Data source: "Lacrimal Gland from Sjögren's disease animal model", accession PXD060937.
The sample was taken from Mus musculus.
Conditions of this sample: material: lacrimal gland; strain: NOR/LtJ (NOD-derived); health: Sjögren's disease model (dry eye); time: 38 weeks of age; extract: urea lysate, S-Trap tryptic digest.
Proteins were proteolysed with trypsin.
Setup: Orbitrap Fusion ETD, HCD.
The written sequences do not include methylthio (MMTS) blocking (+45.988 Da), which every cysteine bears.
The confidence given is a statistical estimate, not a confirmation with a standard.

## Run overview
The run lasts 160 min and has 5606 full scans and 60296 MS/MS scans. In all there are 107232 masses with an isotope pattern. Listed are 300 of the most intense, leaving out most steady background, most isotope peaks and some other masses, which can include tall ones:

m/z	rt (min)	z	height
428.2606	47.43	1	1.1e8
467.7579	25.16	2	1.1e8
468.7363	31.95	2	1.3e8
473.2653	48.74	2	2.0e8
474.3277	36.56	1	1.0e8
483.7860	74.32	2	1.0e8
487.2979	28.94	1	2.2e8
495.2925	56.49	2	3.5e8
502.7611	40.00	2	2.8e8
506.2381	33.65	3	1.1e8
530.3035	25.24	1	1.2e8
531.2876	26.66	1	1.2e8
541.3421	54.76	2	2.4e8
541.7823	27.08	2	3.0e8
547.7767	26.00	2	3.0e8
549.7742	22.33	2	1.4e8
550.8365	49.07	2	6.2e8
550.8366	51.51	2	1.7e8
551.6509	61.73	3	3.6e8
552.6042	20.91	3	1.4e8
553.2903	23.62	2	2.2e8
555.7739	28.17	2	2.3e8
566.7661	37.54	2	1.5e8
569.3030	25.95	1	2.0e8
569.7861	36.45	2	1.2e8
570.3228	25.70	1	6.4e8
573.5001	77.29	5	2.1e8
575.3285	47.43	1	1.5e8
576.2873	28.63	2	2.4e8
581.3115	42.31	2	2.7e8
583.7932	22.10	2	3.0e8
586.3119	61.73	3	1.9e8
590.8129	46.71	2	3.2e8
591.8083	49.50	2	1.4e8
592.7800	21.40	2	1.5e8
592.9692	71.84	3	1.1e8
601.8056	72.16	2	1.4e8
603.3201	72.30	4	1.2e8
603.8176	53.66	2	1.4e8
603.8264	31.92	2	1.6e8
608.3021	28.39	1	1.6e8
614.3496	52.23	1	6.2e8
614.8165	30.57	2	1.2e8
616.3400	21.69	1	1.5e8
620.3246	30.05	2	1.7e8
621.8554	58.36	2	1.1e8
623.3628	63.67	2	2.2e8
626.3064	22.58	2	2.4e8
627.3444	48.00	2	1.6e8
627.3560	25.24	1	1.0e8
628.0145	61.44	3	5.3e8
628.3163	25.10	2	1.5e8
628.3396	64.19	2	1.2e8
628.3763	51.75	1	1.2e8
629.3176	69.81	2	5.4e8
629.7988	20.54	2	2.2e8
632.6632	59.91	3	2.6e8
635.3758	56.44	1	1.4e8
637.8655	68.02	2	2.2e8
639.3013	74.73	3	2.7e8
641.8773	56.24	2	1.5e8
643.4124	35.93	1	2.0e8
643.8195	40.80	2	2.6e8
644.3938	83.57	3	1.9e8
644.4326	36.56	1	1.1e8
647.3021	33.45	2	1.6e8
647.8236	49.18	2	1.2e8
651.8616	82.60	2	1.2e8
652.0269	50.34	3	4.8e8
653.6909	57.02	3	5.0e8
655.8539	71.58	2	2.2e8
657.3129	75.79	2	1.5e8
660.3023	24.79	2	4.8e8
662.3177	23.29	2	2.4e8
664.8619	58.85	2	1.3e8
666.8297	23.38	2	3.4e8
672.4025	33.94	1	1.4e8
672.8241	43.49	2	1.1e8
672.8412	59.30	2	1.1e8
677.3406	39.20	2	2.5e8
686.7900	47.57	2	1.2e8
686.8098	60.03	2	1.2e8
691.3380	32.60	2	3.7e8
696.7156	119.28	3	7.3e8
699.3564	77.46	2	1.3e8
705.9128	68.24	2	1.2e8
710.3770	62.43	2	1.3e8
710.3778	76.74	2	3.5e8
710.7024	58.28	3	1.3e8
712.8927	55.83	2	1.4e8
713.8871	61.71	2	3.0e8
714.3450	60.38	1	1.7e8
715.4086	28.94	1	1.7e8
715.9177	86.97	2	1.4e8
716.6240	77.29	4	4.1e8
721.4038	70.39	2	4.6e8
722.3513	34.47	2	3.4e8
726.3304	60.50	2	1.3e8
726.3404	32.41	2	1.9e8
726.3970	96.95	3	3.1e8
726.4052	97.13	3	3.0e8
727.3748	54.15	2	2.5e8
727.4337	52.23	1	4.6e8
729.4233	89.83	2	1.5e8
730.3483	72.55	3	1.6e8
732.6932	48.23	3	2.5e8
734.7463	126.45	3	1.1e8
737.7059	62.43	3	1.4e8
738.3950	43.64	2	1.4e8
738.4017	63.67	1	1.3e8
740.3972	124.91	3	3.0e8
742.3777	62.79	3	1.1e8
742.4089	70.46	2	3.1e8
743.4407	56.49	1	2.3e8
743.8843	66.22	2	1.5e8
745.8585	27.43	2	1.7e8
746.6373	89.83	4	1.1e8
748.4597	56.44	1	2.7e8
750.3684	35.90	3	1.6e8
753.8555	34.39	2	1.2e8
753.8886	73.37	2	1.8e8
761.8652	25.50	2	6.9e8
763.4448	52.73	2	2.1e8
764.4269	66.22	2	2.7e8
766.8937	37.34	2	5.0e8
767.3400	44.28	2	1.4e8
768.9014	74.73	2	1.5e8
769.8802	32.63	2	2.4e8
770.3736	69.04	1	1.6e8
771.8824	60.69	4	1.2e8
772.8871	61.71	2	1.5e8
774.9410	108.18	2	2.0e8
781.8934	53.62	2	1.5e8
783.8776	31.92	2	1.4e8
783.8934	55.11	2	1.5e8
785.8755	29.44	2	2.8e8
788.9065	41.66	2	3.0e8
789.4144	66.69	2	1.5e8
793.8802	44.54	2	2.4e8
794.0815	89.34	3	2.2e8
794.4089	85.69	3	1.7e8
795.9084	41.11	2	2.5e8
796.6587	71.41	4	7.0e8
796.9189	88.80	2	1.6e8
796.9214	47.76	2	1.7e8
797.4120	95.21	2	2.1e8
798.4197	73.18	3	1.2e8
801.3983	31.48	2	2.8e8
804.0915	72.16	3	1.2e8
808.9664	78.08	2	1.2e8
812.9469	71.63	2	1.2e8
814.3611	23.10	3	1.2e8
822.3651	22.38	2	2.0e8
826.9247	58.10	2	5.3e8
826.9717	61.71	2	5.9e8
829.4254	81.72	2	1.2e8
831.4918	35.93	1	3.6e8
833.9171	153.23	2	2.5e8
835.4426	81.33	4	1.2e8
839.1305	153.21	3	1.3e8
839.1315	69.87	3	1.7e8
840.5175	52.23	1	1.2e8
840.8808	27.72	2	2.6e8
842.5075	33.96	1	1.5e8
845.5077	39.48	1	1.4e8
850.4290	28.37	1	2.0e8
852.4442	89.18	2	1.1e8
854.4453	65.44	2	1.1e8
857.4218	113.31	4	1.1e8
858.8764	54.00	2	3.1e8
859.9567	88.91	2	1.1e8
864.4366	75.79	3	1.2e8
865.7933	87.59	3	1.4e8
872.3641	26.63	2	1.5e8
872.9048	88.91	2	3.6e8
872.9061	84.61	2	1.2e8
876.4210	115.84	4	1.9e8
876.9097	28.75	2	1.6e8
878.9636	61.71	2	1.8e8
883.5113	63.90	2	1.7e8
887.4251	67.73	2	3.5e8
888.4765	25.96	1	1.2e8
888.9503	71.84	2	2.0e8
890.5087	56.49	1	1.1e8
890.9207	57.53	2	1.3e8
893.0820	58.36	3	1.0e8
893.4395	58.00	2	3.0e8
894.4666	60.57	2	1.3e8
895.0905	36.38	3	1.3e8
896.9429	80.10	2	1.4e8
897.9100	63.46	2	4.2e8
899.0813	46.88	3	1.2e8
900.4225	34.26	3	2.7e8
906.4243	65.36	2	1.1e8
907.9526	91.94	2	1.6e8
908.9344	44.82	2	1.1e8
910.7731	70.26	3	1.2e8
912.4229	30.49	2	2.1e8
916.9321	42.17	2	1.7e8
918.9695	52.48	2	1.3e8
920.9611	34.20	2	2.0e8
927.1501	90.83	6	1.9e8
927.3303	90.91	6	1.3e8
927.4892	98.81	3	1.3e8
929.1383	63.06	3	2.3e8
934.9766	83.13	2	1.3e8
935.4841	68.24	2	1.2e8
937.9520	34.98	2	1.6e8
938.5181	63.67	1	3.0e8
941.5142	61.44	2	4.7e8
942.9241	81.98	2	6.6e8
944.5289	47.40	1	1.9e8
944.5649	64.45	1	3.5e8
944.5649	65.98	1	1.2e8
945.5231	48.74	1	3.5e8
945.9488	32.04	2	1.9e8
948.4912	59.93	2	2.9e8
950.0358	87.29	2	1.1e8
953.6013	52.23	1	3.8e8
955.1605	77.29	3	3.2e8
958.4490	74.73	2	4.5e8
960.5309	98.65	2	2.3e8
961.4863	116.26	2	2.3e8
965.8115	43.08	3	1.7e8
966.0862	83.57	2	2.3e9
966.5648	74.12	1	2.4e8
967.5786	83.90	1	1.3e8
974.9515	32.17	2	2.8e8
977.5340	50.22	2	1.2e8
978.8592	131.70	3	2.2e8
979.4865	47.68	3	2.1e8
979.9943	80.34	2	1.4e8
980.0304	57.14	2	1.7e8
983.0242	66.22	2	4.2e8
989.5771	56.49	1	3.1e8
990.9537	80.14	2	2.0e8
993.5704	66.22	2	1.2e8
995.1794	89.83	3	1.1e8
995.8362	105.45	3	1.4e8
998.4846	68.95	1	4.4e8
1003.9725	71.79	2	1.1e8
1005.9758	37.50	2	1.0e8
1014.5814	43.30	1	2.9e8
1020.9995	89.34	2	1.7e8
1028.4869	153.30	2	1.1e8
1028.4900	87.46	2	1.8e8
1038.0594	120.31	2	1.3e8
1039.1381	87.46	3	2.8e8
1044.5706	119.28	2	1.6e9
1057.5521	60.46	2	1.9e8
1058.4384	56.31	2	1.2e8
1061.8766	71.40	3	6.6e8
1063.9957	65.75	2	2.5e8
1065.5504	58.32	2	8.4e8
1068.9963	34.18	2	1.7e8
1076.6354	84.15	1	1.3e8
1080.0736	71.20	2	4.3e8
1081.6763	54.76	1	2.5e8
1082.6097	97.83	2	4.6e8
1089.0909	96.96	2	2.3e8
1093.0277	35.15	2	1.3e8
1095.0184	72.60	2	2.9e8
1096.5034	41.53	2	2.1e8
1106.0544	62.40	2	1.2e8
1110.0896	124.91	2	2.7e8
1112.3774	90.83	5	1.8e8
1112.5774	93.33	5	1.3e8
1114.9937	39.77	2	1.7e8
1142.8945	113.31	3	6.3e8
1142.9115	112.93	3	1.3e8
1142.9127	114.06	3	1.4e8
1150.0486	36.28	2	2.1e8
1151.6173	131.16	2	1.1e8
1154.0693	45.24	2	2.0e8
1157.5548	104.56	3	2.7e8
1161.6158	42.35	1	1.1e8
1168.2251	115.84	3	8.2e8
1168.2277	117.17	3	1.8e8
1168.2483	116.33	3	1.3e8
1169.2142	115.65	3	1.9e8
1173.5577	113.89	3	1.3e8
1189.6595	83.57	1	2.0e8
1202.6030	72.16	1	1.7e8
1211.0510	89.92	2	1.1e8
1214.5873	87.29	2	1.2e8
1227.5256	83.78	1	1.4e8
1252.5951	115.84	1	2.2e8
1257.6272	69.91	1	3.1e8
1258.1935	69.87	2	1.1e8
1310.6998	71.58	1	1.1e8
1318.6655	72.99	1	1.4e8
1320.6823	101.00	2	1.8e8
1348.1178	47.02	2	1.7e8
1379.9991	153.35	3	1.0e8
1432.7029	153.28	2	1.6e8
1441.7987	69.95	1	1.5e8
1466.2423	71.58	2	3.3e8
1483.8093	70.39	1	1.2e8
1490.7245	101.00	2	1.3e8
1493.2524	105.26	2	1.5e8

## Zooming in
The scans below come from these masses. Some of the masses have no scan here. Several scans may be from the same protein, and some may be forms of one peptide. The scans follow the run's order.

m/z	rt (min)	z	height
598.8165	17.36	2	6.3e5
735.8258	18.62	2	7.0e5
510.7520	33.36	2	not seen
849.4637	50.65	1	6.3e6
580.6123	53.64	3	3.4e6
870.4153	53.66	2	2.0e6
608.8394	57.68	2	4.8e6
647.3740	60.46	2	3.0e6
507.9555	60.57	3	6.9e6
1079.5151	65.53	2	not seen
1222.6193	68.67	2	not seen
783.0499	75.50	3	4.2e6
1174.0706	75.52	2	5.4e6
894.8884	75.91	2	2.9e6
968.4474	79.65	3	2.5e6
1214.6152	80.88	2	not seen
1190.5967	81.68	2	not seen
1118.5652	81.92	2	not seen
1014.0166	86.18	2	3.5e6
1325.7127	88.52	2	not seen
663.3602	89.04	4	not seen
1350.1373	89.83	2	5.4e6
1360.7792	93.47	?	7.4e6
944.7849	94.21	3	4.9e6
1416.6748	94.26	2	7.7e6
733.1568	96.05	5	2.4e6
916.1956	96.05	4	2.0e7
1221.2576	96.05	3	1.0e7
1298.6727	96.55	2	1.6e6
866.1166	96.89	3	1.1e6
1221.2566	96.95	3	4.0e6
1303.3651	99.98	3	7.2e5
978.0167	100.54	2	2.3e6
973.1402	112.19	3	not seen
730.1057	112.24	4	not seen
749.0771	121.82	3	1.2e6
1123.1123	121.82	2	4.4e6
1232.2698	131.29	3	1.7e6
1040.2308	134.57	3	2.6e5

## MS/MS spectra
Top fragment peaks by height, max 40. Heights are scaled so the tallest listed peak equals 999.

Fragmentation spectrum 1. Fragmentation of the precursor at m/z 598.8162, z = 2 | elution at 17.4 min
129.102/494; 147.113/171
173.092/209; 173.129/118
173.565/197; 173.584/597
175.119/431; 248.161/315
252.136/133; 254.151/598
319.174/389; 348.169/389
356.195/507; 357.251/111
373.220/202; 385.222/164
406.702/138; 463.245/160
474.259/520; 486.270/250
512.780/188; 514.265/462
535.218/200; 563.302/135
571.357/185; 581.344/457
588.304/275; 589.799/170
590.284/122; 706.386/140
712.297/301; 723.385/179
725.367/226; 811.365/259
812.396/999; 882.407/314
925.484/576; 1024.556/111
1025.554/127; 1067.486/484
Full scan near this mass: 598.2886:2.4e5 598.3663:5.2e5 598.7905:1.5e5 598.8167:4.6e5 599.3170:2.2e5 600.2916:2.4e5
Putative peptide: ATVISHNPETK [0.99]
Explained peaks: y1-H2O = 129.10 | y1 = 147.11 | b2 = 173.09 | y2 = 248.16 | b3-H2O = 254.15 | y7++ = 406.70 | y8++ = 463.25 | y4 = 474.26 | y9++ = 512.78 | y10++ = 563.30 | y5 = 588.30 | b7 = 723.39 | y6 = 725.37 | y7 = 812.40 | y8 = 925.48 | y9 = 1024.56 | y9 13C = 1025.55

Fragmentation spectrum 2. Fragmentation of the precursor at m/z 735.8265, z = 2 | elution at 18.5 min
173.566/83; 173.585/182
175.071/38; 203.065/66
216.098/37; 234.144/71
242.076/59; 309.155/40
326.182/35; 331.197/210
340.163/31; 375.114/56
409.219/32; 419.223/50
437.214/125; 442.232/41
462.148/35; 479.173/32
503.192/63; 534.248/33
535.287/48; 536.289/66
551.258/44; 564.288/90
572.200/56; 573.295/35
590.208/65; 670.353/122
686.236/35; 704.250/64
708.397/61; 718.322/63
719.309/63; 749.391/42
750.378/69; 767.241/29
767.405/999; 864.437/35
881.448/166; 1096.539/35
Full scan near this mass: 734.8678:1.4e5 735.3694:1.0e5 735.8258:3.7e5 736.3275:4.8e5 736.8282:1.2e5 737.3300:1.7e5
Putative peptide: DSGDSQNPPNQPSK [0.99]
Explained peaks: a2 = 175.07 | b2 = 203.07 | internal-SQ = 216.10 | y2 = 234.14 | b3-H2O = 242.08 | internal-NPP = 309.16 | y3 = 331.20 | internal-QNP = 340.16 | b4 = 375.11 | internal-QNPP = 437.21 | y4-NH3 = 442.23 | b5 = 462.15 | b6-H2O = 572.20 | y5 = 573.30 | b6 = 590.21 | y6 = 670.35 | b7-H2O = 686.24 | b7 = 704.25 | y7-H2O = 749.39 | y7-NH3 = 750.38 | y7 = 767.41 | y8 = 881.45 | y10 = 1096.54

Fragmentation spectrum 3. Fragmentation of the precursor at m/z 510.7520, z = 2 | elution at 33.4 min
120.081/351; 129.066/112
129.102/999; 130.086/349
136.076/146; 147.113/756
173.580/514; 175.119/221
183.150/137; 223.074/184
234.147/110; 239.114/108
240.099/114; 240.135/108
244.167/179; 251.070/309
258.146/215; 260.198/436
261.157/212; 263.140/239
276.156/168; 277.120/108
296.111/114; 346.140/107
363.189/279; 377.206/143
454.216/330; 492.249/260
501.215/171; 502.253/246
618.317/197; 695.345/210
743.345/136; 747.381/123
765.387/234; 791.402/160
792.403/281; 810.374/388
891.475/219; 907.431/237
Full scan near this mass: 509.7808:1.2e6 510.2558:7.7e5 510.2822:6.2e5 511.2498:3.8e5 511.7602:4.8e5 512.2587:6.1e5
Putative peptide: IPDGEAGFSK [0.99]
Explained peaks: imm(F) = 120.08 | y1-H2O = 129.10 | y1-NH3 = 130.09 | y1 = 147.11 | a2 = 183.15 | y2 = 234.15 | y9++ = 454.22 | y5-NH3 = 492.25 | parent-NH3++ = 502.25 | y7 = 695.35 | y8 = 810.37 | y9 = 907.43

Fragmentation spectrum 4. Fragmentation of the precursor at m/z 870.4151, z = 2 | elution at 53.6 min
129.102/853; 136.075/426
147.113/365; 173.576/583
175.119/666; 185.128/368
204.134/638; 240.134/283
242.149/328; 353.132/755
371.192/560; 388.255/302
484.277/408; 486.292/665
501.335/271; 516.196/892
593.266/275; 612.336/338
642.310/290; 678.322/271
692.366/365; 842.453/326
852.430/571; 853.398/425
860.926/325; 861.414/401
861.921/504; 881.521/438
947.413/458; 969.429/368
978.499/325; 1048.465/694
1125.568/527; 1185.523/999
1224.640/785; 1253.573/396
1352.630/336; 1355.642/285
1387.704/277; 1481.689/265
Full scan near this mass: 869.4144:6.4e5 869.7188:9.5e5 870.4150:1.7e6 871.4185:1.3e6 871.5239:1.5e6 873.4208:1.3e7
Putative peptide: IAAEGIHTGQFVYCGK [0.99]
Explained peaks: y1-H2O = 129.10 | imm(Y) = 136.08 | y1 = 147.11 | b2 = 185.13 | y2 = 204.13 | y3 = 353.13 | internal-AEGI = 371.19 | y4 = 516.20 | y10++ = 593.27 | y12++ = 678.32 | b7 = 692.37 | parent-H2O++ = 861.41 | parent-H2O++ 13C = 861.92 | y8 = 947.41 | b10 = 978.50 | y9 = 1048.47 | b11 = 1125.57 | y10 = 1185.52 | b12 = 1224.64 | y12 = 1355.64 | b13 = 1387.70

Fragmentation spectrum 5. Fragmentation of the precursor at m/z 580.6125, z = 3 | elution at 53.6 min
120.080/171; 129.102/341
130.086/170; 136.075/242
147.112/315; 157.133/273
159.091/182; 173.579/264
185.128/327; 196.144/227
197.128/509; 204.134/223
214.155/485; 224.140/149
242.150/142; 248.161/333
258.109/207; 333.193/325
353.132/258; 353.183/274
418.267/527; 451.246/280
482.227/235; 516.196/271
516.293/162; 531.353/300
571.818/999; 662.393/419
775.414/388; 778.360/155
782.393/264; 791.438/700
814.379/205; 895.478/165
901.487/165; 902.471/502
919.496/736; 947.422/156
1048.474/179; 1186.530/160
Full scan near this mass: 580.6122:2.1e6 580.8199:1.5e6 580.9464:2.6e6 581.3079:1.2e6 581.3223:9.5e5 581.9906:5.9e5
Same neutral mass as scan 4, in a different charge state and at about the same time. The peaks in common include that scan's b2, y1, y2, y3, y4, y8 and y9.
Putative peptide: IAAEGIHTGQFVYCGK [0.90]
Explained peaks: imm(F) = 120.08 | y1-H2O = 129.10 | y1-NH3 = 130.09 | imm(Y) = 136.08 | y1 = 147.11 | a2 = 157.13 | b2 = 185.13 | y2 = 204.13 | internal-AEG = 258.11 | y3 = 353.13 | y4 = 516.20 | b8-H2O = 775.41 | y14++ = 778.36 | y8 = 947.42 | y9 = 1048.47

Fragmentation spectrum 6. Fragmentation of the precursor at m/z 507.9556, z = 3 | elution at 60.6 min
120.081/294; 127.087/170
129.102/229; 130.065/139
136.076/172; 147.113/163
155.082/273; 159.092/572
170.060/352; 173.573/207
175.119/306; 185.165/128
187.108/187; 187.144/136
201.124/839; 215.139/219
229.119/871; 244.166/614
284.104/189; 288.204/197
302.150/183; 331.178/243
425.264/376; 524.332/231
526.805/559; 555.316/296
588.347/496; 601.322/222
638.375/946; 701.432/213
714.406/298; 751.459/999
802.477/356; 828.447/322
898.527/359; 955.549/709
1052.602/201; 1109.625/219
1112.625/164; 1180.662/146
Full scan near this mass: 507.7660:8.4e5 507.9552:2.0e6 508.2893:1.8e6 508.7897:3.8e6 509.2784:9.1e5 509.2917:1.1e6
Putative peptide: VEIAGPGFINVHLR [0.99]
Explained peaks: imm(F) = 120.08 | internal-GP-CO = 127.09 | internal-GP = 155.08 | y1 = 175.12 | a2 = 201.12 | b2 = 229.12 | y2 = 288.20 | internal-PGF = 302.15 | y3 = 425.26 | y4 = 524.33 | y9++ = 526.81 | y10++ = 555.32 | y5 = 638.38 | y6 = 751.46 | y7 = 898.53 | y8 = 955.55 | y9 = 1052.60 | y10 = 1109.63 | y11 = 1180.66

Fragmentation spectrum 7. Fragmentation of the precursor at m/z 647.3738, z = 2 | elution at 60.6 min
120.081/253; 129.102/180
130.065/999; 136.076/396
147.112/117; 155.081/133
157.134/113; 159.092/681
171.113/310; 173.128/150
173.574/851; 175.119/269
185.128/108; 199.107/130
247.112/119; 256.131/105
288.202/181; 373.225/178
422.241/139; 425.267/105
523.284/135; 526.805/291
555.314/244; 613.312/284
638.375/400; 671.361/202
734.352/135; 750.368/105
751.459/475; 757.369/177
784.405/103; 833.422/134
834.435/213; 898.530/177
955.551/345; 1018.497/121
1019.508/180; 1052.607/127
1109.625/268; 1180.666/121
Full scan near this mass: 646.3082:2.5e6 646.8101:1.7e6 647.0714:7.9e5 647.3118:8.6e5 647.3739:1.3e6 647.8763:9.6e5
Compared with scan 6, the neutral mass is about 228.11 Da lighter. Shared peaks include scan 6's y6, y7, y8, y9, y9++, y10, y10++ and y11.
Putative peptide: IAGPGFINVHLR [0.99]
Explained peaks: imm(F) = 120.08 | a2 = 157.13 | y1 = 175.12 | b2 = 185.13 | y2 = 288.20 | y3 = 425.27 | y9++ = 526.81 | y10++ = 555.31 | y5 = 638.38 | y6 = 751.46 | y7 = 898.53 | y8 = 955.55 | y9 = 1052.61 | y10 = 1109.63 | y11 = 1180.67

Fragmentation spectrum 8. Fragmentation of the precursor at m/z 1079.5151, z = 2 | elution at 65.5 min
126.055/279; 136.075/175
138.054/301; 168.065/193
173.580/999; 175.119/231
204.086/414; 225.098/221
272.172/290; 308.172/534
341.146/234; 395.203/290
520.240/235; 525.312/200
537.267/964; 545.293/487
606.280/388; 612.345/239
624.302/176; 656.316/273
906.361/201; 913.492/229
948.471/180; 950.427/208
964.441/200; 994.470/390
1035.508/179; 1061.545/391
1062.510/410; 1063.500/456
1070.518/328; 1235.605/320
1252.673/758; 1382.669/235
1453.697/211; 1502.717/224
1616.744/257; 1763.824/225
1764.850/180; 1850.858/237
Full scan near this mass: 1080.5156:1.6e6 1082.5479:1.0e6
Putative peptide: VAHSFNCTPIEGMLSHQLK [0.99]
Explained peaks: b3 = 308.17 | b4 = 395.20 | y4 = 525.31 | y5 = 612.35 | b6 = 656.32 | b8 = 906.36 | y8 = 913.49 | y17++ = 994.47 | parent-H2O++ = 1070.52 | y11 = 1252.67 | y13 = 1502.72 | y14 = 1616.74 | y15 = 1763.82 | y16 = 1850.86

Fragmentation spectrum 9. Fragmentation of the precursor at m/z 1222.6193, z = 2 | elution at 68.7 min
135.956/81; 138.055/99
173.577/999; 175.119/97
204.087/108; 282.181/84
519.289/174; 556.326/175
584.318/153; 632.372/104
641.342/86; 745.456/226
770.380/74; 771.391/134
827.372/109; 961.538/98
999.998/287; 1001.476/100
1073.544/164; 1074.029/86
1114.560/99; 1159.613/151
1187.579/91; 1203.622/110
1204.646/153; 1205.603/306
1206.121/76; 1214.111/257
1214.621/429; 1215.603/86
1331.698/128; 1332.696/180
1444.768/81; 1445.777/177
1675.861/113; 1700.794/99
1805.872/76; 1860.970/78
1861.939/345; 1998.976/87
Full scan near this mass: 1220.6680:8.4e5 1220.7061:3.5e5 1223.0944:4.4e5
Putative peptide: LSVFHGETEIQNQTDLLSLSGR [0.99]
Explained peaks: y1 = 175.12 | b3-H2O = 282.18 | y5 = 519.29 | a5 = 556.33 | b5 = 584.32 | y6 = 632.37 | b6 = 641.34 | y7 = 745.46 | b7 = 770.38 | y9 = 961.54 | y11 = 1203.62 | parent-NH3++ = 1214.11 | parent-NH3++ 13C = 1214.62 | y12 = 1331.70 | y12 13C = 1332.70 | y13 = 1444.77

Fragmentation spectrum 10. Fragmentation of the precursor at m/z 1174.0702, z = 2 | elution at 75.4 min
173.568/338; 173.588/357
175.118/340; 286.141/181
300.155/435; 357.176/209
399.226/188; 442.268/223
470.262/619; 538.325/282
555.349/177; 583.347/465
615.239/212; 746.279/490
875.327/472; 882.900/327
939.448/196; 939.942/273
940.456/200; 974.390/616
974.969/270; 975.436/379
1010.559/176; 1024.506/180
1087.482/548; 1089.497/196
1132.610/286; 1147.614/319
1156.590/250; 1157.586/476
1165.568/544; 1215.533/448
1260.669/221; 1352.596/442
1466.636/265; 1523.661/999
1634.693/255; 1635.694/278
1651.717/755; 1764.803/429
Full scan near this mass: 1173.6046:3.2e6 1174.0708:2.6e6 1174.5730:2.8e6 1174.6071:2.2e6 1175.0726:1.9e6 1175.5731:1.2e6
Putative peptide: LGEVALLQGNHQIVEMCYQR [0.99]
Explained peaks: y1 = 175.12 | internal-GEV = 286.14 | b3 = 300.16 | internal-GEVA = 357.18 | b4 = 399.23 | a5 = 442.27 | b5 = 470.26 | a6 = 555.35 | b6 = 583.35 | y4 = 615.24 | y5 = 746.28 | y6 = 875.33 | y14++ = 882.90 | y15++ = 939.45 | y15++ 13C = 939.94 | y7 = 974.39 | y16++ = 974.97 | y17++ = 1024.51 | y8 = 1087.48 | b11 = 1132.61 | parent-NH3++ = 1165.57 | y9 = 1215.53 | b12 = 1260.67 | y10 = 1352.60 | y11 = 1466.64 | y12 = 1523.66 | y13-NH3 = 1634.69 | y13-NH3 13C = 1635.69 | y13 = 1651.72 | y14 = 1764.80

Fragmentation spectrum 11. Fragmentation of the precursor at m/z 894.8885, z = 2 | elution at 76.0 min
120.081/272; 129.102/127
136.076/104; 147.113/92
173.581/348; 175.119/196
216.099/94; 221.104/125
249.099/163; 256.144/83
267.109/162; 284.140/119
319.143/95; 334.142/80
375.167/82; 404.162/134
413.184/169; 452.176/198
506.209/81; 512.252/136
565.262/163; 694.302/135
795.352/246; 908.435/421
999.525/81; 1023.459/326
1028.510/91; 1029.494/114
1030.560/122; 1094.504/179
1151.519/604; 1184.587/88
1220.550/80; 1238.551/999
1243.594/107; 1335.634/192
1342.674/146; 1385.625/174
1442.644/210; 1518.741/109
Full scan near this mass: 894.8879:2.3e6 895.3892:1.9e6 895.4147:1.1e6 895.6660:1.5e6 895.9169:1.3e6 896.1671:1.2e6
Putative peptide: MTNGFSGADLTEICQR [0.99]
Explained peaks: imm(F) = 120.08 | y1 = 175.12 | internal-TN = 216.10 | a3 = 319.14 | b4 = 404.16 | y3 = 452.18 | y4 = 565.26 | y5 = 694.30 | y6 = 795.35 | y7 = 908.44 | y8 = 1023.46 | y9 = 1094.50 | y10 = 1151.52 | y11-H2O = 1220.55 | y11 = 1238.55 | y12 = 1385.63 | y13 = 1442.64

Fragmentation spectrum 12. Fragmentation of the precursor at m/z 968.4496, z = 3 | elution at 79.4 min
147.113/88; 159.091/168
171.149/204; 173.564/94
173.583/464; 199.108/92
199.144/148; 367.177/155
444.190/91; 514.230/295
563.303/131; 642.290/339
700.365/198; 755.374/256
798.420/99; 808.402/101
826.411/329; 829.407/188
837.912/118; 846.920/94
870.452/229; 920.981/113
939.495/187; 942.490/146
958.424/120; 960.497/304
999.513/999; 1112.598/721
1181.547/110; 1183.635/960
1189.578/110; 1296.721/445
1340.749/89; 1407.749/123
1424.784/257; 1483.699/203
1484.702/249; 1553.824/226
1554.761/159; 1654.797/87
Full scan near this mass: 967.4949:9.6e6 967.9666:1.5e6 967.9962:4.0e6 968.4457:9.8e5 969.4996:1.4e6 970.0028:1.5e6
Putative peptide: VVETDPSPYCIVAPDTVIHCEGEPIK [0.60]
Explained peaks: y1 = 147.11 | a2 = 171.15 | b2 = 199.14 | y8 = 958.42 | y13 = 1483.70 | y13 13C = 1484.70

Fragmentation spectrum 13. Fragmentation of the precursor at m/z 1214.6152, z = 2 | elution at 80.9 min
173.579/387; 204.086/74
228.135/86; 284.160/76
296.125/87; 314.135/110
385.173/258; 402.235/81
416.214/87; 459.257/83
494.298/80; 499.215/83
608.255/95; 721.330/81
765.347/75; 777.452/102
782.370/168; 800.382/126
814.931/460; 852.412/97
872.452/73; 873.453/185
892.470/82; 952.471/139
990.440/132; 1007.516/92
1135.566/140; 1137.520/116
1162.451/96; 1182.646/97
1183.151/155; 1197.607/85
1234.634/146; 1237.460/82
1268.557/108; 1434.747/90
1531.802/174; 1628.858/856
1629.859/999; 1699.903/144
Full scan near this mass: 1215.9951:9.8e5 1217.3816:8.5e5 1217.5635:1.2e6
Putative peptide: TSINPSEAPPSIVNEDFLQELK [0.90]
Explained peaks: b3-H2O = 284.16 | internal-PSE-H2O = 296.13 | internal-PSE = 314.14 | internal-PSEA = 385.17 | b4 = 416.21 | internal-PPSIV = 494.30 | y6 = 777.45 | b8-H2O = 782.37 | b8 = 800.38 | y14++ = 814.93 | y9 = 1135.57 | y10 = 1234.63 | y12 = 1434.75 | y13 = 1531.80 | y14 = 1628.86 | y14 13C = 1629.86 | y15 = 1699.90
Apparently also in the isolation window: DMHGDSEYNIMFGPDICGPGTK/2 at m/z 1215.49, with y4 = 402.24 | y5 = 459.26 | y6 = 608.26 | y10 = 990.44 | b10 = 1162.45 | y12 = 1268.56

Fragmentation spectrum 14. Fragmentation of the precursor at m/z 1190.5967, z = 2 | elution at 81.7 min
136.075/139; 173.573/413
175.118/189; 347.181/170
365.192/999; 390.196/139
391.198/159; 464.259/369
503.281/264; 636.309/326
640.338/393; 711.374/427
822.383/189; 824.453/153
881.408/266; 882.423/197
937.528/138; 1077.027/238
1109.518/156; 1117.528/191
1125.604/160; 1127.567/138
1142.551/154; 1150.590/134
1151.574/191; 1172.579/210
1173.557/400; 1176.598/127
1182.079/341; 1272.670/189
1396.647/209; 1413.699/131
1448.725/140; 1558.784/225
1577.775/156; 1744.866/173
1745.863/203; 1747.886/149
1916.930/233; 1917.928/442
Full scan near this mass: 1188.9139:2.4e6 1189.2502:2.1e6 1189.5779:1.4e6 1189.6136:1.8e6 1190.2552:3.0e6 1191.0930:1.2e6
Putative peptide: LNHVGDWGTQFGMLIAHLQDK [0.99]
Explained peaks: b3-H2O = 347.18 | b3 = 365.19 | y3 = 390.20 | b4 = 464.26 | y4 = 503.28 | b6 = 636.31 | y5 = 640.34 | y6 = 711.37 | b7 = 822.38 | y7 = 824.45 | y8 = 937.53 | y19++ = 1077.03 | b20++ = 1117.53 | y10 = 1125.60 | parent-NH3++ = 1182.08 | y11 = 1272.67 | y14 = 1558.78 | y15 = 1744.87 | y15 13C = 1745.86 | y17 = 1916.93 | y17 13C = 1917.93

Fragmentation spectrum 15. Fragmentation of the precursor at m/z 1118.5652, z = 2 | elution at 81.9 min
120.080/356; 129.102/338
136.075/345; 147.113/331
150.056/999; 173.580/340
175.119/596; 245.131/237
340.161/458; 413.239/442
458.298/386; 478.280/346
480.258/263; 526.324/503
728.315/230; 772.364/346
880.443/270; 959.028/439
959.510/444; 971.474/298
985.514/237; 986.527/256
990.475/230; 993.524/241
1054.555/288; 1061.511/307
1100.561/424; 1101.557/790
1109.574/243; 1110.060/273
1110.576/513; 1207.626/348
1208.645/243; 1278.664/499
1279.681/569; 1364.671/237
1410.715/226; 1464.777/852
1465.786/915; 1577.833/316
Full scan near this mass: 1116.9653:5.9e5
Putative peptide: GFDPNQISVATLLFEGDREK [0.90]
Explained peaks: imm(F) = 120.08 | y1-H2O = 129.10 | y1 = 147.11 | internal-PNQ = 340.16 | b7 = 772.36 | parent-H2O++ = 1109.57 | parent-NH3++ = 1110.06 | y10 = 1207.63 | y11 = 1278.66 | y13 = 1464.78 | y13 13C = 1465.79 | y14 = 1577.83

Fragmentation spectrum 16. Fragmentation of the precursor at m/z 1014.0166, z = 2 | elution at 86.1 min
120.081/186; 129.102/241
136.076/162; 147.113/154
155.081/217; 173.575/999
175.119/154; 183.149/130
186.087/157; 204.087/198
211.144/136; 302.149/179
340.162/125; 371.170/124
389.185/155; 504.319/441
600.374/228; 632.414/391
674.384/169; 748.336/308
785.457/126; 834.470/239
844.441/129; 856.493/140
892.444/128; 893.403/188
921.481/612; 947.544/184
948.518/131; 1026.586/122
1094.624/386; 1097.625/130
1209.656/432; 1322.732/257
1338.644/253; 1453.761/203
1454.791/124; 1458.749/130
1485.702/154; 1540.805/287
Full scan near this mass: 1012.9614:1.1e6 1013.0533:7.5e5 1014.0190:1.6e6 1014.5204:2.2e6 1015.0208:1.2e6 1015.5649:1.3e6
Putative peptide: ANPGFSMLDFLSDKPFIK [0.99]
Explained peaks: imm(F) = 120.08 | y1-H2O = 129.10 | y1 = 147.11 | internal-PG = 155.08 | b2 = 186.09 | internal-PGF = 302.15 | b4 = 340.16 | internal-PGFS = 389.19 | y4 = 504.32 | y5 = 632.41 | y7 = 834.47 | y14++ = 844.44 | y16++ = 921.48 | y8 = 947.54 | y9 = 1094.62 | y10 = 1209.66 | y11 = 1322.73 | y12 = 1453.76 | y13 = 1540.81

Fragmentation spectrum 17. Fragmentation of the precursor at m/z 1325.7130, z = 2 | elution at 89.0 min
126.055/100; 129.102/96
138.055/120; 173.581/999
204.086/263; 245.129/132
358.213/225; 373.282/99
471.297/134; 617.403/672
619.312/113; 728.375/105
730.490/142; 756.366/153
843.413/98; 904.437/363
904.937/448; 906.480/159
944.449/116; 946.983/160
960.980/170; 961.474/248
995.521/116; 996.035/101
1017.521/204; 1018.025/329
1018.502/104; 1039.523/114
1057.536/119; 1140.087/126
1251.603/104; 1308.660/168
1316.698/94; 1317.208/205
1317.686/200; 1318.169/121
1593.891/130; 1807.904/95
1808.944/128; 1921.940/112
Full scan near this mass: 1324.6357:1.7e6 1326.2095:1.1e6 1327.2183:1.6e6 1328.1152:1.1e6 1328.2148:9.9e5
Putative peptide: TFEQLHSTIGHQALEDILPFLLK [0.90]
Explained peaks: y1-H2O = 129.10 | internal-LPF = 358.21 | y3 = 373.28 | internal-ILPF = 471.30 | y5 = 617.40 | b5 = 619.31 | a6 = 728.38 | y6 = 730.49 | b6 = 756.37 | b16++ = 904.44 | b16++ 13C = 904.94 | b8 = 944.45 | b17++ = 960.98 | b17++ 13C = 961.47 | b18++ = 1017.52 | b18++ 13C = 1018.03 | b9-H2O = 1039.52 | b9 = 1057.54 | b11 = 1251.60 | parent-NH3++ = 1317.21 | y14 = 1593.89

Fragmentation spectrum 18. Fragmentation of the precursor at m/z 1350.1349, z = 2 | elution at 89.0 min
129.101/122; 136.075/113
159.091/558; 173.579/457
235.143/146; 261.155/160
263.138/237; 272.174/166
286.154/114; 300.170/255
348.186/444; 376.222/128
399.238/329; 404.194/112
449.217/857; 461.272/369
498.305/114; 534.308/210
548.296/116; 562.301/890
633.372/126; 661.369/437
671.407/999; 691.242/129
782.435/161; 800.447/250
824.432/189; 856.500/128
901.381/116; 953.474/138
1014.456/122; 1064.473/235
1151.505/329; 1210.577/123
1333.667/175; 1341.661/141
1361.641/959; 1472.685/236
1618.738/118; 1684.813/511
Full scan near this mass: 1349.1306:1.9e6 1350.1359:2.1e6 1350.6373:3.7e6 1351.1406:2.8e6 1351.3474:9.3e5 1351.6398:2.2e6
Putative peptide: YVWLVYEQEQPLSCDEPILSNK [0.99]
Explained peaks: y1-H2O = 129.10 | imm(Y) = 136.08 | imm(W) = 159.09 | a2 = 235.14 | y2 = 261.16 | b2 = 263.14 | internal-WL-CO = 272.17 | internal-VW = 286.15 | internal-WL = 300.17 | y3 = 348.19 | internal-LVY = 376.22 | internal-VWL = 399.24 | b3 = 449.22 | y4 = 461.27 | internal-VWLV = 498.31 | a4 = 534.31 | b4 = 562.30 | a5 = 633.37 | b5 = 661.37 | y6 = 671.41 | internal-PLSCDE = 691.24 | y7-H2O = 782.44 | y7 = 800.45 | b6 = 824.43 | b7 = 953.47 | y9 = 1064.47 | y10 = 1151.51 | b9 = 1210.58 | y12 = 1361.64 | y13-NH3 = 1472.69 | y14 = 1618.74

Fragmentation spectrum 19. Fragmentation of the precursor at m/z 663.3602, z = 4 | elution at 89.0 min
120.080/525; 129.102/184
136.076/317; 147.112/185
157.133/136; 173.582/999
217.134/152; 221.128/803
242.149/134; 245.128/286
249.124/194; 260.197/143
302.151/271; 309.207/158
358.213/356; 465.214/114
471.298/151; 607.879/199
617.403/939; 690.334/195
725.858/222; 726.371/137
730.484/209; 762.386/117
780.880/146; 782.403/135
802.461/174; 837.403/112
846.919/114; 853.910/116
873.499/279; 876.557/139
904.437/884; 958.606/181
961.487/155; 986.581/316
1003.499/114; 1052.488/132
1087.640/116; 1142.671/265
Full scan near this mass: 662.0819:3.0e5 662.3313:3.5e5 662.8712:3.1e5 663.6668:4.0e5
The same neutral mass as scan 17, in a different charge state and at about the same time. The peaks in common include scan 17's b16++, y5 and y6.
Putative peptide: TFEQLHSTIGHQALEDILPFLLK [0.90]
Explained peaks: imm(F) = 120.08 | y1-H2O = 129.10 | y1 = 147.11 | internal-PF-CO = 217.13 | a2 = 221.13 | internal-QL = 242.15 | internal-PF = 245.13 | b2 = 249.12 | y2 = 260.20 | y5++ = 309.21 | internal-LPF = 358.21 | y8-NH3++ = 471.30 | y5 = 617.40 | b12++ = 690.33 | b13++ = 725.86 | y6 = 730.48 | b14++ = 782.40 | b15++ = 846.92 | b16++ = 904.44 | y8 = 958.61 | y9 = 1087.64

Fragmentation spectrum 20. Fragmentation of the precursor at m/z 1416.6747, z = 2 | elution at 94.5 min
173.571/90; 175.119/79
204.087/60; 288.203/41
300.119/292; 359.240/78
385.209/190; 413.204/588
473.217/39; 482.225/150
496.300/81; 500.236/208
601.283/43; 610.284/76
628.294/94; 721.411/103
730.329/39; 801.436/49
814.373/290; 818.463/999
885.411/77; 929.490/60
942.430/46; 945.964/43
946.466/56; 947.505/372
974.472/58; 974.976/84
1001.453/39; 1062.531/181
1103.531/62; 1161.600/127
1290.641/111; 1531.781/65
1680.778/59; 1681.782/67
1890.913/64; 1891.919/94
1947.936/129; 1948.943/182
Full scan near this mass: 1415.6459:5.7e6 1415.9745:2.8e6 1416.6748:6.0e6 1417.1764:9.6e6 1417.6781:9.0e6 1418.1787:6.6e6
Putative peptide: (ac)-AADISQWAGPLCLQEVDEPPQHALR [0.99]
Explained peaks: y1 = 175.12 | y2 = 288.20 | b3 = 300.12 | y3 = 359.24 | a4 = 385.21 | b4 = 413.20 | internal-SQWA = 473.22 | b5-H2O = 482.23 | y4 = 496.30 | b5 = 500.24 | internal-PLCLQ = 601.28 | b6-H2O = 610.28 | b6 = 628.29 | y6 = 721.41 | internal-PLCLQE = 730.33 | y7-NH3 = 801.44 | b7 = 814.37 | y7 = 818.46 | b8 = 885.41 | y8-H2O = 929.49 | b9 = 942.43 | y16++ = 945.96 | y16++ 13C = 946.47 | y8 = 947.51 | y17++ = 974.47 | y17++ 13C = 974.98 | y9 = 1062.53 | y10 = 1161.60 | y11 = 1290.64 | y13 = 1531.78 | y14 = 1680.78 | y14 13C = 1681.78 | y16 = 1890.91 | y16 13C = 1891.92 | y17 = 1947.94 | y17 13C = 1948.94

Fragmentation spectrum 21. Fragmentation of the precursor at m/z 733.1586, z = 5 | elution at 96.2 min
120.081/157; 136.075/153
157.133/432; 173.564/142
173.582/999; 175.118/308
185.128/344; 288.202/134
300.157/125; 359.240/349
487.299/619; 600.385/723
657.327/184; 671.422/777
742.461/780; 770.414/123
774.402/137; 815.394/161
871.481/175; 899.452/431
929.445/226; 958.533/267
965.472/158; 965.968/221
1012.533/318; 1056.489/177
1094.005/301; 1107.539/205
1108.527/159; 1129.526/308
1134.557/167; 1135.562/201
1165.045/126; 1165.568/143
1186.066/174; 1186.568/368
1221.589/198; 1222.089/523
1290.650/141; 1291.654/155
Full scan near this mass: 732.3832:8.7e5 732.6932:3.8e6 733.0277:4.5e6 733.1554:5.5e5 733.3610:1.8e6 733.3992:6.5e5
Putative peptide: LADDVDLEQVANETHGHVGADLAALCSEAALQAIR [0.90]
Explained peaks: a2 = 157.13 | y1 = 175.12 | b2 = 185.13 | y2 = 288.20 | b3 = 300.16 | y3 = 359.24 | y4 = 487.30 | y5 = 600.39 | y6 = 671.42 | y7 = 742.46 | y9 = 958.53 | b21++ = 1094.01 | y10 = 1107.54 | b23++ = 1186.07 | b23++ 13C = 1186.57 | b24++ = 1221.59 | b24++ 13C = 1222.09 | y12 = 1291.65

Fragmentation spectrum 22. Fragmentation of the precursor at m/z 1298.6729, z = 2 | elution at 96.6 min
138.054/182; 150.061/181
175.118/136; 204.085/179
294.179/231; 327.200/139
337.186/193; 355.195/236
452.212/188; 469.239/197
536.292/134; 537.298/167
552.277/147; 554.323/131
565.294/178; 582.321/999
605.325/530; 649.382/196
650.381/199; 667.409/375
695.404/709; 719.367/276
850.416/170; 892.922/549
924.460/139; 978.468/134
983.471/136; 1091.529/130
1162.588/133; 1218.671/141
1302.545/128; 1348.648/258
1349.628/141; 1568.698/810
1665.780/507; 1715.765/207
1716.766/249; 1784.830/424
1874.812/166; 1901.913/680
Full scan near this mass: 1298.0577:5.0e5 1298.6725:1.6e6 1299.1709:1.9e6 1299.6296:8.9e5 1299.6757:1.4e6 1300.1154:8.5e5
Putative peptide: IPGSINIPLDEVGEALQMNPVDFK [0.90]
Explained peaks: y2 = 294.18 | a4 = 327.20 | b4-H2O = 337.19 | b4 = 355.20 | internal-PGSIN = 469.24 | a6 = 554.32 | b6-NH3 = 565.29 | b6 = 582.32 | y5 = 605.33 | a7 = 667.41 | b7 = 695.40 | y6 = 719.37 | y8 = 978.47 | y10 = 1162.59 | y12 = 1348.65 | y17 = 1901.91

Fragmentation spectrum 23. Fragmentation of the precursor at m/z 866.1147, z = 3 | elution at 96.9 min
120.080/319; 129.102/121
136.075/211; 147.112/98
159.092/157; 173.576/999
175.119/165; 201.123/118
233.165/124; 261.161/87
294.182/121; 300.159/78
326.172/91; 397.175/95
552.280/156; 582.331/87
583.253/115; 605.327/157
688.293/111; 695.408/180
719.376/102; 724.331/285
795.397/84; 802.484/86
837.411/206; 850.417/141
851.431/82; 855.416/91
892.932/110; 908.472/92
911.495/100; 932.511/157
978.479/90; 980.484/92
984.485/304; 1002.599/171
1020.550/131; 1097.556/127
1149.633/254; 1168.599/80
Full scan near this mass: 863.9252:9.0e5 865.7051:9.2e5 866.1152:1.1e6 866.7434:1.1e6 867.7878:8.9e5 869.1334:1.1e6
Same neutral mass as scan 22, in a different charge state and at about the same time. Shared peaks include scan 22's b6, b7, y2, y5, y6 and y8.
Putative peptide: IPGSINIPLDEVGEALQMNPVDFK [0.90]
Explained peaks: imm(F) = 120.08 | y1-H2O = 129.10 | y1 = 147.11 | y2 = 294.18 | internal-PLD = 326.17 | b6 = 582.33 | y5 = 605.33 | b7 = 695.41 | y6 = 719.38 | y15-H2O++ = 837.41 | y7 = 850.42 | y8 = 978.48 | b11 = 1149.63

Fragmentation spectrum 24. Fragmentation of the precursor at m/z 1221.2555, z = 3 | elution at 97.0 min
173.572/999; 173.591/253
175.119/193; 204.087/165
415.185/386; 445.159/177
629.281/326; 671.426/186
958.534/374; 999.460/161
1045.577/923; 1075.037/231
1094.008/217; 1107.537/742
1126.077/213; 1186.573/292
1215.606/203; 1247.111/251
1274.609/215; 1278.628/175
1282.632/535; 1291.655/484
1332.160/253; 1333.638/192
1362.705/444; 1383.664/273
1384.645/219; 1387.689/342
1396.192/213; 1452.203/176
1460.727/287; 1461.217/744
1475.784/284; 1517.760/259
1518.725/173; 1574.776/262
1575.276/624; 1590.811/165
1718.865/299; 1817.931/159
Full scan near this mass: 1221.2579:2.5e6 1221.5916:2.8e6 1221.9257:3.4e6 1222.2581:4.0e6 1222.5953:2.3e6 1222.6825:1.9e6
Same neutral mass as scan 21, at another charge. Shared peaks include scan 21's b21++, y1, y6, y9, y10 and y12.
Putative peptide: LADDVDLEQVANETHGHVGADLAALCSEAALQAIR [0.99]
Explained peaks: y1 = 175.12 | b4 = 415.19 | internal-DDVD = 445.16 | b6 = 629.28 | y6 = 671.43 | y9 = 958.53 | b9 = 999.46 | y21++ = 1075.04 | b21++ = 1094.01 | y10 = 1107.54 | parent-NH3+++ = 1215.61 | y24++ = 1247.11 | y12-NH3 = 1274.61 | y25++ = 1282.63 | y12 = 1291.66 | y26++ = 1332.16 | y13 = 1362.71 | y27-NH3++ = 1387.69 | y27++ = 1396.19 | y28-NH3++ = 1452.20 | y28++ = 1460.73 | y28++ 13C = 1461.22 | y14 = 1475.78 | y30++ = 1574.78 | y30++ 13C = 1575.28 | y15 = 1590.81 | y17 = 1718.87 | y18 = 1817.93

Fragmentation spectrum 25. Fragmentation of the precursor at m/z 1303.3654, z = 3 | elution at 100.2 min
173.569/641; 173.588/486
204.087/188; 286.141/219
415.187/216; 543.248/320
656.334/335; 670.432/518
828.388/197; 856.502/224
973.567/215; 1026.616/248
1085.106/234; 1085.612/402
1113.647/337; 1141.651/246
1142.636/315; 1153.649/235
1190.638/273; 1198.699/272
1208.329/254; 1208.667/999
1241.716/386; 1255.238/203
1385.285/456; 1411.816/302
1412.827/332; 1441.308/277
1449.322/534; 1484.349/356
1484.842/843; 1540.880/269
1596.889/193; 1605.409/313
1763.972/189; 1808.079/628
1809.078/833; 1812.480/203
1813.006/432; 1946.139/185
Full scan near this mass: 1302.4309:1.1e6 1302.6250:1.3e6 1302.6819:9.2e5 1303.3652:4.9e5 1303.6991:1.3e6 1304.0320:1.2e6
Putative peptide: GDIPSTEQLAQEMLIISHHPSLVAVQSGLWPALLTR [0.90]
Explained peaks: b3 = 286.14 | internal-PSTE = 415.19 | internal-PSTEQ = 543.25 | internal-PSTEQL = 656.33 | y6 = 670.43 | b8 = 828.39 | y7 = 856.50 | y9 = 1026.62 | y20++ = 1085.11 | y20++ 13C = 1085.61 | y10 = 1113.65 | y21++ = 1141.65 | y33+++ = 1208.33 | y33+++ 13C = 1208.67 | y11 = 1241.72 | y13 = 1411.82 | y13 13C = 1412.83 | y27++ = 1484.35 | y27++ 13C = 1484.84 | y28++ = 1540.88 | y17 = 1808.08 | y17 13C = 1809.08

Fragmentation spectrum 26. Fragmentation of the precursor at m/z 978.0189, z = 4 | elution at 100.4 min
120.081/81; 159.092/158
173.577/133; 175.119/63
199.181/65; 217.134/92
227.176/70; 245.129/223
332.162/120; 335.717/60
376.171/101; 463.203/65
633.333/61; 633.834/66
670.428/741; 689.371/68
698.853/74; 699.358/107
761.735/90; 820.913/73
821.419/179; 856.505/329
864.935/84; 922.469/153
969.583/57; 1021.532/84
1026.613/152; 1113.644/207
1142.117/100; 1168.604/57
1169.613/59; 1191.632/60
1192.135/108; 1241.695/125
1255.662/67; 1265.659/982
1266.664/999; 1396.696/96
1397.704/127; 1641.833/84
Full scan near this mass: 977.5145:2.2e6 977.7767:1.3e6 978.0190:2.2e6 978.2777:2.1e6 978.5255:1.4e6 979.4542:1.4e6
Putative peptide: GDIPSTEQLAQ(deam)EMLIISHHPSLVAVQSGLWPALLTR [0.20]; else GDIPSTEQ(deam)LAQEMLIISHHPSLVAVQSGLWPALLTR [0.15]; else GDIPSTEQLAQEMLIISHHPSLVAVQSGLWPALLTR via the M+1 peak [0.10]
Explained peaks, assuming the first: imm(W) = 159.09 | y1 = 175.12 | y6++ = 335.72 | y6 = 670.43 | y7 = 856.51 | y8 = 969.58 | y9 = 1026.61 | y10 = 1113.64 | y11 = 1241.70

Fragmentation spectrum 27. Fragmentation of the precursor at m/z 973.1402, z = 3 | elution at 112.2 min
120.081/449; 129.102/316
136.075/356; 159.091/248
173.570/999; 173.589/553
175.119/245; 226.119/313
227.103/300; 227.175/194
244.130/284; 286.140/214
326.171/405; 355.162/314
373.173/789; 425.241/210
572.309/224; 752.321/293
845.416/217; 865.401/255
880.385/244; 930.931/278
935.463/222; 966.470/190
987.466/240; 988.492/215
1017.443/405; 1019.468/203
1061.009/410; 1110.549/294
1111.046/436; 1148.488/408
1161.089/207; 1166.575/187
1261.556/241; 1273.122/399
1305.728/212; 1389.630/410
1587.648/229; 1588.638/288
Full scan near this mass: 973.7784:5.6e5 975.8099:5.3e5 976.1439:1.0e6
Putative peptide: DKEPEVVFIGDSLVQLMHQCEIWR [0.99]
Explained peaks: imm(F) = 120.08 | imm(W) = 159.09 | y1 = 175.12 | b2-H2O = 226.12 | b2-NH3 = 227.10 | b2 = 244.13 | internal-IGD = 286.14 | internal-PEV = 326.17 | b3-H2O = 355.16 | b3 = 373.17 | internal-PEVV = 425.24 | internal-PEVVF = 572.31 | y5 = 752.32 | y6 = 880.39 | y15++ = 930.93 | y16++ = 987.47 | y7 = 1017.44 | y17++ = 1061.01 | y18++ = 1110.55 | y18++ 13C = 1111.05 | y8 = 1148.49 | y9 = 1261.56 | y21++ = 1273.12 | y10 = 1389.63

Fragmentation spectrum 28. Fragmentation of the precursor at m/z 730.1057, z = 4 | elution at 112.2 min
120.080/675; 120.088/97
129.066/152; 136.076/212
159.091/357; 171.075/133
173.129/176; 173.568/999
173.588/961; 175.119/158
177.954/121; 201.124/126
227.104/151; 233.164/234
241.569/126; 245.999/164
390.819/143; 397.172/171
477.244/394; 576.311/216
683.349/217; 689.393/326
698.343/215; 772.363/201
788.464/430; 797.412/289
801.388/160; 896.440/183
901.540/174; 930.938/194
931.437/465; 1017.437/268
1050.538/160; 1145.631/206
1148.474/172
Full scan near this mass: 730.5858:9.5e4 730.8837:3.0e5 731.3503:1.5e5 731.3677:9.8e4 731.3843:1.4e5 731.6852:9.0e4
Same neutral mass as scan 27, at another charge and at about the same time. The peaks in common include scan 27's y1, y7, y8 and y15++.
Putative peptide: DKEPEVVFIGDSLVQLMHQCEIWR [0.90]
Explained peaks: imm(F) = 120.08 | imm(W) = 159.09 | y1 = 175.12 | b2-NH3 = 227.10 | b6 = 698.34 | b20+++ = 772.36 | b7 = 797.41 | y12++ = 801.39 | y15++ = 930.94 | y7 = 1017.44 | y8 = 1148.47

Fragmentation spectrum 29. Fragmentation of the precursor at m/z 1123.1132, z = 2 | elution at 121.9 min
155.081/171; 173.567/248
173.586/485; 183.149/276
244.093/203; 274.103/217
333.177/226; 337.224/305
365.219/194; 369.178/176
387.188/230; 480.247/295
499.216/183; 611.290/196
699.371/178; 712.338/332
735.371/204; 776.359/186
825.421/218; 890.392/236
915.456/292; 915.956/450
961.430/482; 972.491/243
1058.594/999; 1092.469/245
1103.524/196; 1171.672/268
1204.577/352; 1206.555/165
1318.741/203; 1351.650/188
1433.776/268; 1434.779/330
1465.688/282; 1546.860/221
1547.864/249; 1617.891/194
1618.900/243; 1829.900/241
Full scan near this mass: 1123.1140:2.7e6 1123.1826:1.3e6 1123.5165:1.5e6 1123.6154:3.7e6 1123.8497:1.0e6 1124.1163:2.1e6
Putative peptide: GDTLLQALDFLPLLMQTVEK [0.90]
Explained peaks: b3 = 274.10 | b4-H2O = 369.18 | b4 = 387.19 | b7 = 699.37 | y6 = 735.37 | y9 = 1058.59 | y10 = 1171.67 | y11 = 1318.74 | y12 = 1433.78 | y12 13C = 1434.78 | y13 = 1546.86 | y13 13C = 1547.86 | y14 = 1617.89 | y14 13C = 1618.90
Apparently also in the isolation window: NPTDAYLDAMMNEAPGPINFTMFLTMFGEK/3 at m/z 1122.84, with y3 = 333.18 | y4 = 480.25 | b5 = 499.22 | y5 = 611.29 | y6 = 712.34 | y7 = 825.42 | b8 = 890.39 | b9 = 961.43 | y8 = 972.49 | b10 = 1092.47 | y9 = 1103.52 | y10 = 1204.58 | y11 = 1351.65 | y12 = 1465.69 | y16 = 1829.90

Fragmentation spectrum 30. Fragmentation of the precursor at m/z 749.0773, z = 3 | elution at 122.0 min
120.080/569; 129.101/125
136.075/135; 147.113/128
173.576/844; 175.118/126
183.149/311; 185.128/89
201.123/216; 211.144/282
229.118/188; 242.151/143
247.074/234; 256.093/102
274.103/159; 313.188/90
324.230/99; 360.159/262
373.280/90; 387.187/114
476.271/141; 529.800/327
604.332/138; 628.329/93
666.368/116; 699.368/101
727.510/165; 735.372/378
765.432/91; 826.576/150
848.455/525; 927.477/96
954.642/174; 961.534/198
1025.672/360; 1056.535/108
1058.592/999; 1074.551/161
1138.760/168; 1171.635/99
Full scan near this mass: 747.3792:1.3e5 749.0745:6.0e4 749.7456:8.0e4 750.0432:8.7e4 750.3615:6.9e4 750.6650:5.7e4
Same neutral mass as scan 29, in a different charge state and at about the same time. Recurring here: that scan's b3, b4, b7, y6 and y9.
Putative peptide: GDTLLQALDFLPLLMQTVEK [0.99]
Explained peaks: imm(F) = 120.08 | y1-H2O = 129.10 | y1 = 147.11 | internal-LP-CO = 183.15 | internal-AL = 185.13 | internal-TV = 201.12 | internal-LP = 211.14 | internal-LD = 229.12 | internal-LQ = 242.15 | b3-H2O = 256.09 | b3 = 274.10 | internal-LQA = 313.19 | internal-LPL = 324.23 | b4 = 387.19 | y4 = 476.27 | y9++ = 529.80 | y5 = 604.33 | b6 = 628.33 | b7 = 699.37 | y6 = 735.37 | y7 = 848.46 | b9 = 927.48 | y8 = 961.53 | b10-H2O = 1056.54 | y9 = 1058.59 | b10 = 1074.55
Apparently also in the isolation window: MDILAQVLQILLK/2 at m/z 749.46, with b2 = 247.07 | b3 = 360.16 | y3 = 373.28 | y6 = 727.51 | y7 = 826.58 | y9 = 1025.67 | y10 = 1138.76

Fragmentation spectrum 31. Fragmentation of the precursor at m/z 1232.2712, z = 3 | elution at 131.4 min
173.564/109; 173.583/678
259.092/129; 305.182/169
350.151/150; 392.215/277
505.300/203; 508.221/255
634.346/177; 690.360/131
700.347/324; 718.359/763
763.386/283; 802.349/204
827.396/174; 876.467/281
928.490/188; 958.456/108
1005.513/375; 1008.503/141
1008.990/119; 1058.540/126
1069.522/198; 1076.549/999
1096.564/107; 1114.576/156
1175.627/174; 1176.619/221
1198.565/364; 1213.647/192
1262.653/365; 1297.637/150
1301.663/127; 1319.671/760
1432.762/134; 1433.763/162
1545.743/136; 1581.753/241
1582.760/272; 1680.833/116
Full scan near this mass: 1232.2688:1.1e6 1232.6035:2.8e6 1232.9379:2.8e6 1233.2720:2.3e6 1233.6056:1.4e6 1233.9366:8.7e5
Putative peptide: YWGTPIPLWVSEDLEEVVCIGSVAELEELSGTK [0.99]
Explained peaks: internal-EE = 259.09 | y3 = 305.18 | b2 = 350.15 | y4 = 392.22 | y5 = 505.30 | b4 = 508.22 | y6 = 634.35 | a6 = 690.36 | b6-H2O = 700.35 | b6 = 718.36 | y7 = 763.39 | y8 = 876.47 | b8 = 928.49 | y9 = 1005.51 | y10-H2O = 1058.54 | y10 = 1076.55 | b9-H2O = 1096.56 | b9 = 1114.58 | y11 = 1175.63 | b10 = 1213.65 | y12 = 1262.65 | y13-H2O = 1301.66 | y13 = 1319.67 | y14 = 1432.76 | y14 13C = 1433.76 | y15 = 1581.75 | y15 13C = 1582.76 | y16 = 1680.83

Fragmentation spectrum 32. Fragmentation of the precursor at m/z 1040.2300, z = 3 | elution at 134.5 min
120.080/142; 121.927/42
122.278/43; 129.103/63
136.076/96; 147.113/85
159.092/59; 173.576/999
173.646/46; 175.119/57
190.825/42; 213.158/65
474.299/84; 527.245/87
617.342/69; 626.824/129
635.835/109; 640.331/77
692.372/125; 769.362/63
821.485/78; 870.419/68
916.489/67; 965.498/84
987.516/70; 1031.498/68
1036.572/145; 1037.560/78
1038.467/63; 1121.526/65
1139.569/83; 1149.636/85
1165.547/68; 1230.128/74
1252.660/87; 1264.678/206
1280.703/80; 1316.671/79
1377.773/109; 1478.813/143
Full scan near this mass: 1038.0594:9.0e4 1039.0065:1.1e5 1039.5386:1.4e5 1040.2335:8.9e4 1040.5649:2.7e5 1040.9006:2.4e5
Putative peptide: SPENVIETISSLLASVTLDLSQYALDIVK [0.90]
Explained peaks: y1-H2O = 129.10 | imm(Y) = 136.08 | y1 = 147.11 | y4 = 474.30 | b5 = 527.25 | b6 = 640.33 | b7 = 769.36 | y7 = 821.49 | b8 = 870.42 | y17-NH3++ = 916.49 | b9-H2O = 965.50 | y9 = 1036.57 | b11-H2O = 1139.57 | y10 = 1149.64 | b12-H2O = 1252.66 | y11 = 1264.68 | y12 = 1377.77 | y13 = 1478.81

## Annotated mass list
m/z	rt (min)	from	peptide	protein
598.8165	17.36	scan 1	ATVISHNPETK	Rpl8
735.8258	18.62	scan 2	DSGDSQNPPNQPSK	Tgoln2 (or a close relative)
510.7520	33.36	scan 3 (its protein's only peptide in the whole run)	IPDGEAGFSK	Elapor1 (rests on one peptide)
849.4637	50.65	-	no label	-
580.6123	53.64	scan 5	IAAEGIHTGQFVYCGK	Rpl8
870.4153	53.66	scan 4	IAAEGIHTGQFVYCGK	Rpl8
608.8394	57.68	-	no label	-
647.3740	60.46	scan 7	IAGPGFINVHLR	Rars1
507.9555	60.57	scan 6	VEIAGPGFINVHLR	Rars1
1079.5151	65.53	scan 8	VAHSFNCTPIEGMLSHQLK	Pa2g4
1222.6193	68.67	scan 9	LSVFHGETEIQNQTDLLSLSGR	Iars1
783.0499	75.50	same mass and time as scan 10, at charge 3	LGEVALLQGNHQIVEMCYQR	Copa
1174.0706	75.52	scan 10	LGEVALLQGNHQIVEMCYQR	Copa
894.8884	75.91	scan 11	MTNGFSGADLTEICQR	Vcp
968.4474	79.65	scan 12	VVETDPSPYCIVAPDTVIHCEGEPIK (uncertain)	Vcp, if the peptide is right
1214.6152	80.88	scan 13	TSINPSEAPPSIVNEDFLQELK	Agps
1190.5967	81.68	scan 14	LNHVGDWGTQFGMLIAHLQDK	Rars1
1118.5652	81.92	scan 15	GFDPNQISVATLLFEGDREK	Agps
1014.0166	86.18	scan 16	ANPGFSMLDFLSDKPFIK	Apmap
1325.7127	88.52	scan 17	TFEQLHSTIGHQALEDILPFLLK	Gcn1
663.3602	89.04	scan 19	TFEQLHSTIGHQALEDILPFLLK	Gcn1
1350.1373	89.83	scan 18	YVWLVYEQEQPLSCDEPILSNK	Pebp1
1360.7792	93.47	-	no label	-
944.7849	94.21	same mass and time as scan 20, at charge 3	(ac)-AADISQWAGPLCLQEVDEPPQHALR	Pebp1
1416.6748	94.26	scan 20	(ac)-AADISQWAGPLCLQEVDEPPQHALR	Pebp1
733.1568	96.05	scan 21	LADDVDLEQVANETHGHVGADLAALCSEAALQAIR	Vcp
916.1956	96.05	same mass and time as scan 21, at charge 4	LADDVDLEQVANETHGHVGADLAALCSEAALQAIR	Vcp
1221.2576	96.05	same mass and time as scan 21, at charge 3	LADDVDLEQVANETHGHVGADLAALCSEAALQAIR	Vcp
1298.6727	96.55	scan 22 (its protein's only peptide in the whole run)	IPGSINIPLDEVGEALQMNPVDFK	Tstd3 (rests on one peptide)
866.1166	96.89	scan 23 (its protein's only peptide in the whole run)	IPGSINIPLDEVGEALQMNPVDFK	Tstd3 (rests on one peptide)
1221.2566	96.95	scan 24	LADDVDLEQVANETHGHVGADLAALCSEAALQAIR	Vcp
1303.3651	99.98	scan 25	GDIPSTEQLAQEMLIISHHPSLVAVQSGLWPALLTR	Gcn1
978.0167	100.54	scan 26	GDIPSTEQLAQ(deam)EMLIISHHPSLVAVQSGLWPALLTR (only a guess)	Gcn1, if the peptide is right
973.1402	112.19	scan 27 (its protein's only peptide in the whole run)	DKEPEVVFIGDSLVQLMHQCEIWR	Pafah1b3 (rests on one peptide)
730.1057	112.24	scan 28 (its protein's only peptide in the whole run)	DKEPEVVFIGDSLVQLMHQCEIWR	Pafah1b3 (rests on one peptide)
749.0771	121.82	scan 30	GDTLLQALDFLPLLMQTVEK	Gcn1
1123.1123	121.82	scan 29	GDTLLQALDFLPLLMQTVEK	Gcn1
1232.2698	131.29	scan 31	YWGTPIPLWVSEDLEEVVCIGSVAELEELSGTK	Iars1
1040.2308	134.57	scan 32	SPENVIETISSLLASVTLDLSQYALDIVK	Gcn1

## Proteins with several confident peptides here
- Scans 1, 4 and 5: 2 peptides of Large ribosomal subunit protein uL2 (Rpl8, P62918). These scans cover residues 77-92 and 134-144 of its 257 residues.
- Scans 6, 7 and 14: 3 peptides of Arginine--tRNA ligase, cytoplasmic (Rars1, Q9D0I9). These scans cover residues 154-167 and 235-255 of its 660 residues.
- Scans 9 and 31: 2 peptides of Isoleucine--tRNA ligase, cytoplasmic (Iars1, Q8BU30). These scans cover residues 462-494 and 1129-1150 of its 1262 residues.
- Scans 11, 21 and 24: 2 peptides of Transitional endoplasmic reticulum ATPase (Vcp, Q01853). These scans cover residues 390-424 and 678-693 of its 806 residues. Scan 12 may belong here too.
- Scans 13 and 15: 2 peptides of Alkyldihydroxyacetonephosphate synthase, peroxisomal (Agps, Q8C0I1). These scans cover residues 135-156 and 444-463 of its 645 residues.
- Scans 17, 19, 25, 29, 30 and 32: 4 peptides of Stalled ribosome sensor GCN1 (Gcn1, E9PVA8). These scans cover residues 273-301, 456-475, 658-693 and 2028-2050 of its 2671 residues. Scan 26 may belong here too.
- Scans 18 and 20: 2 peptides of Phosphatidylethanolamine-binding protein 1 (Pebp1, P70296). These scans cover residues 2-26 and 120-141 of its 187 residues.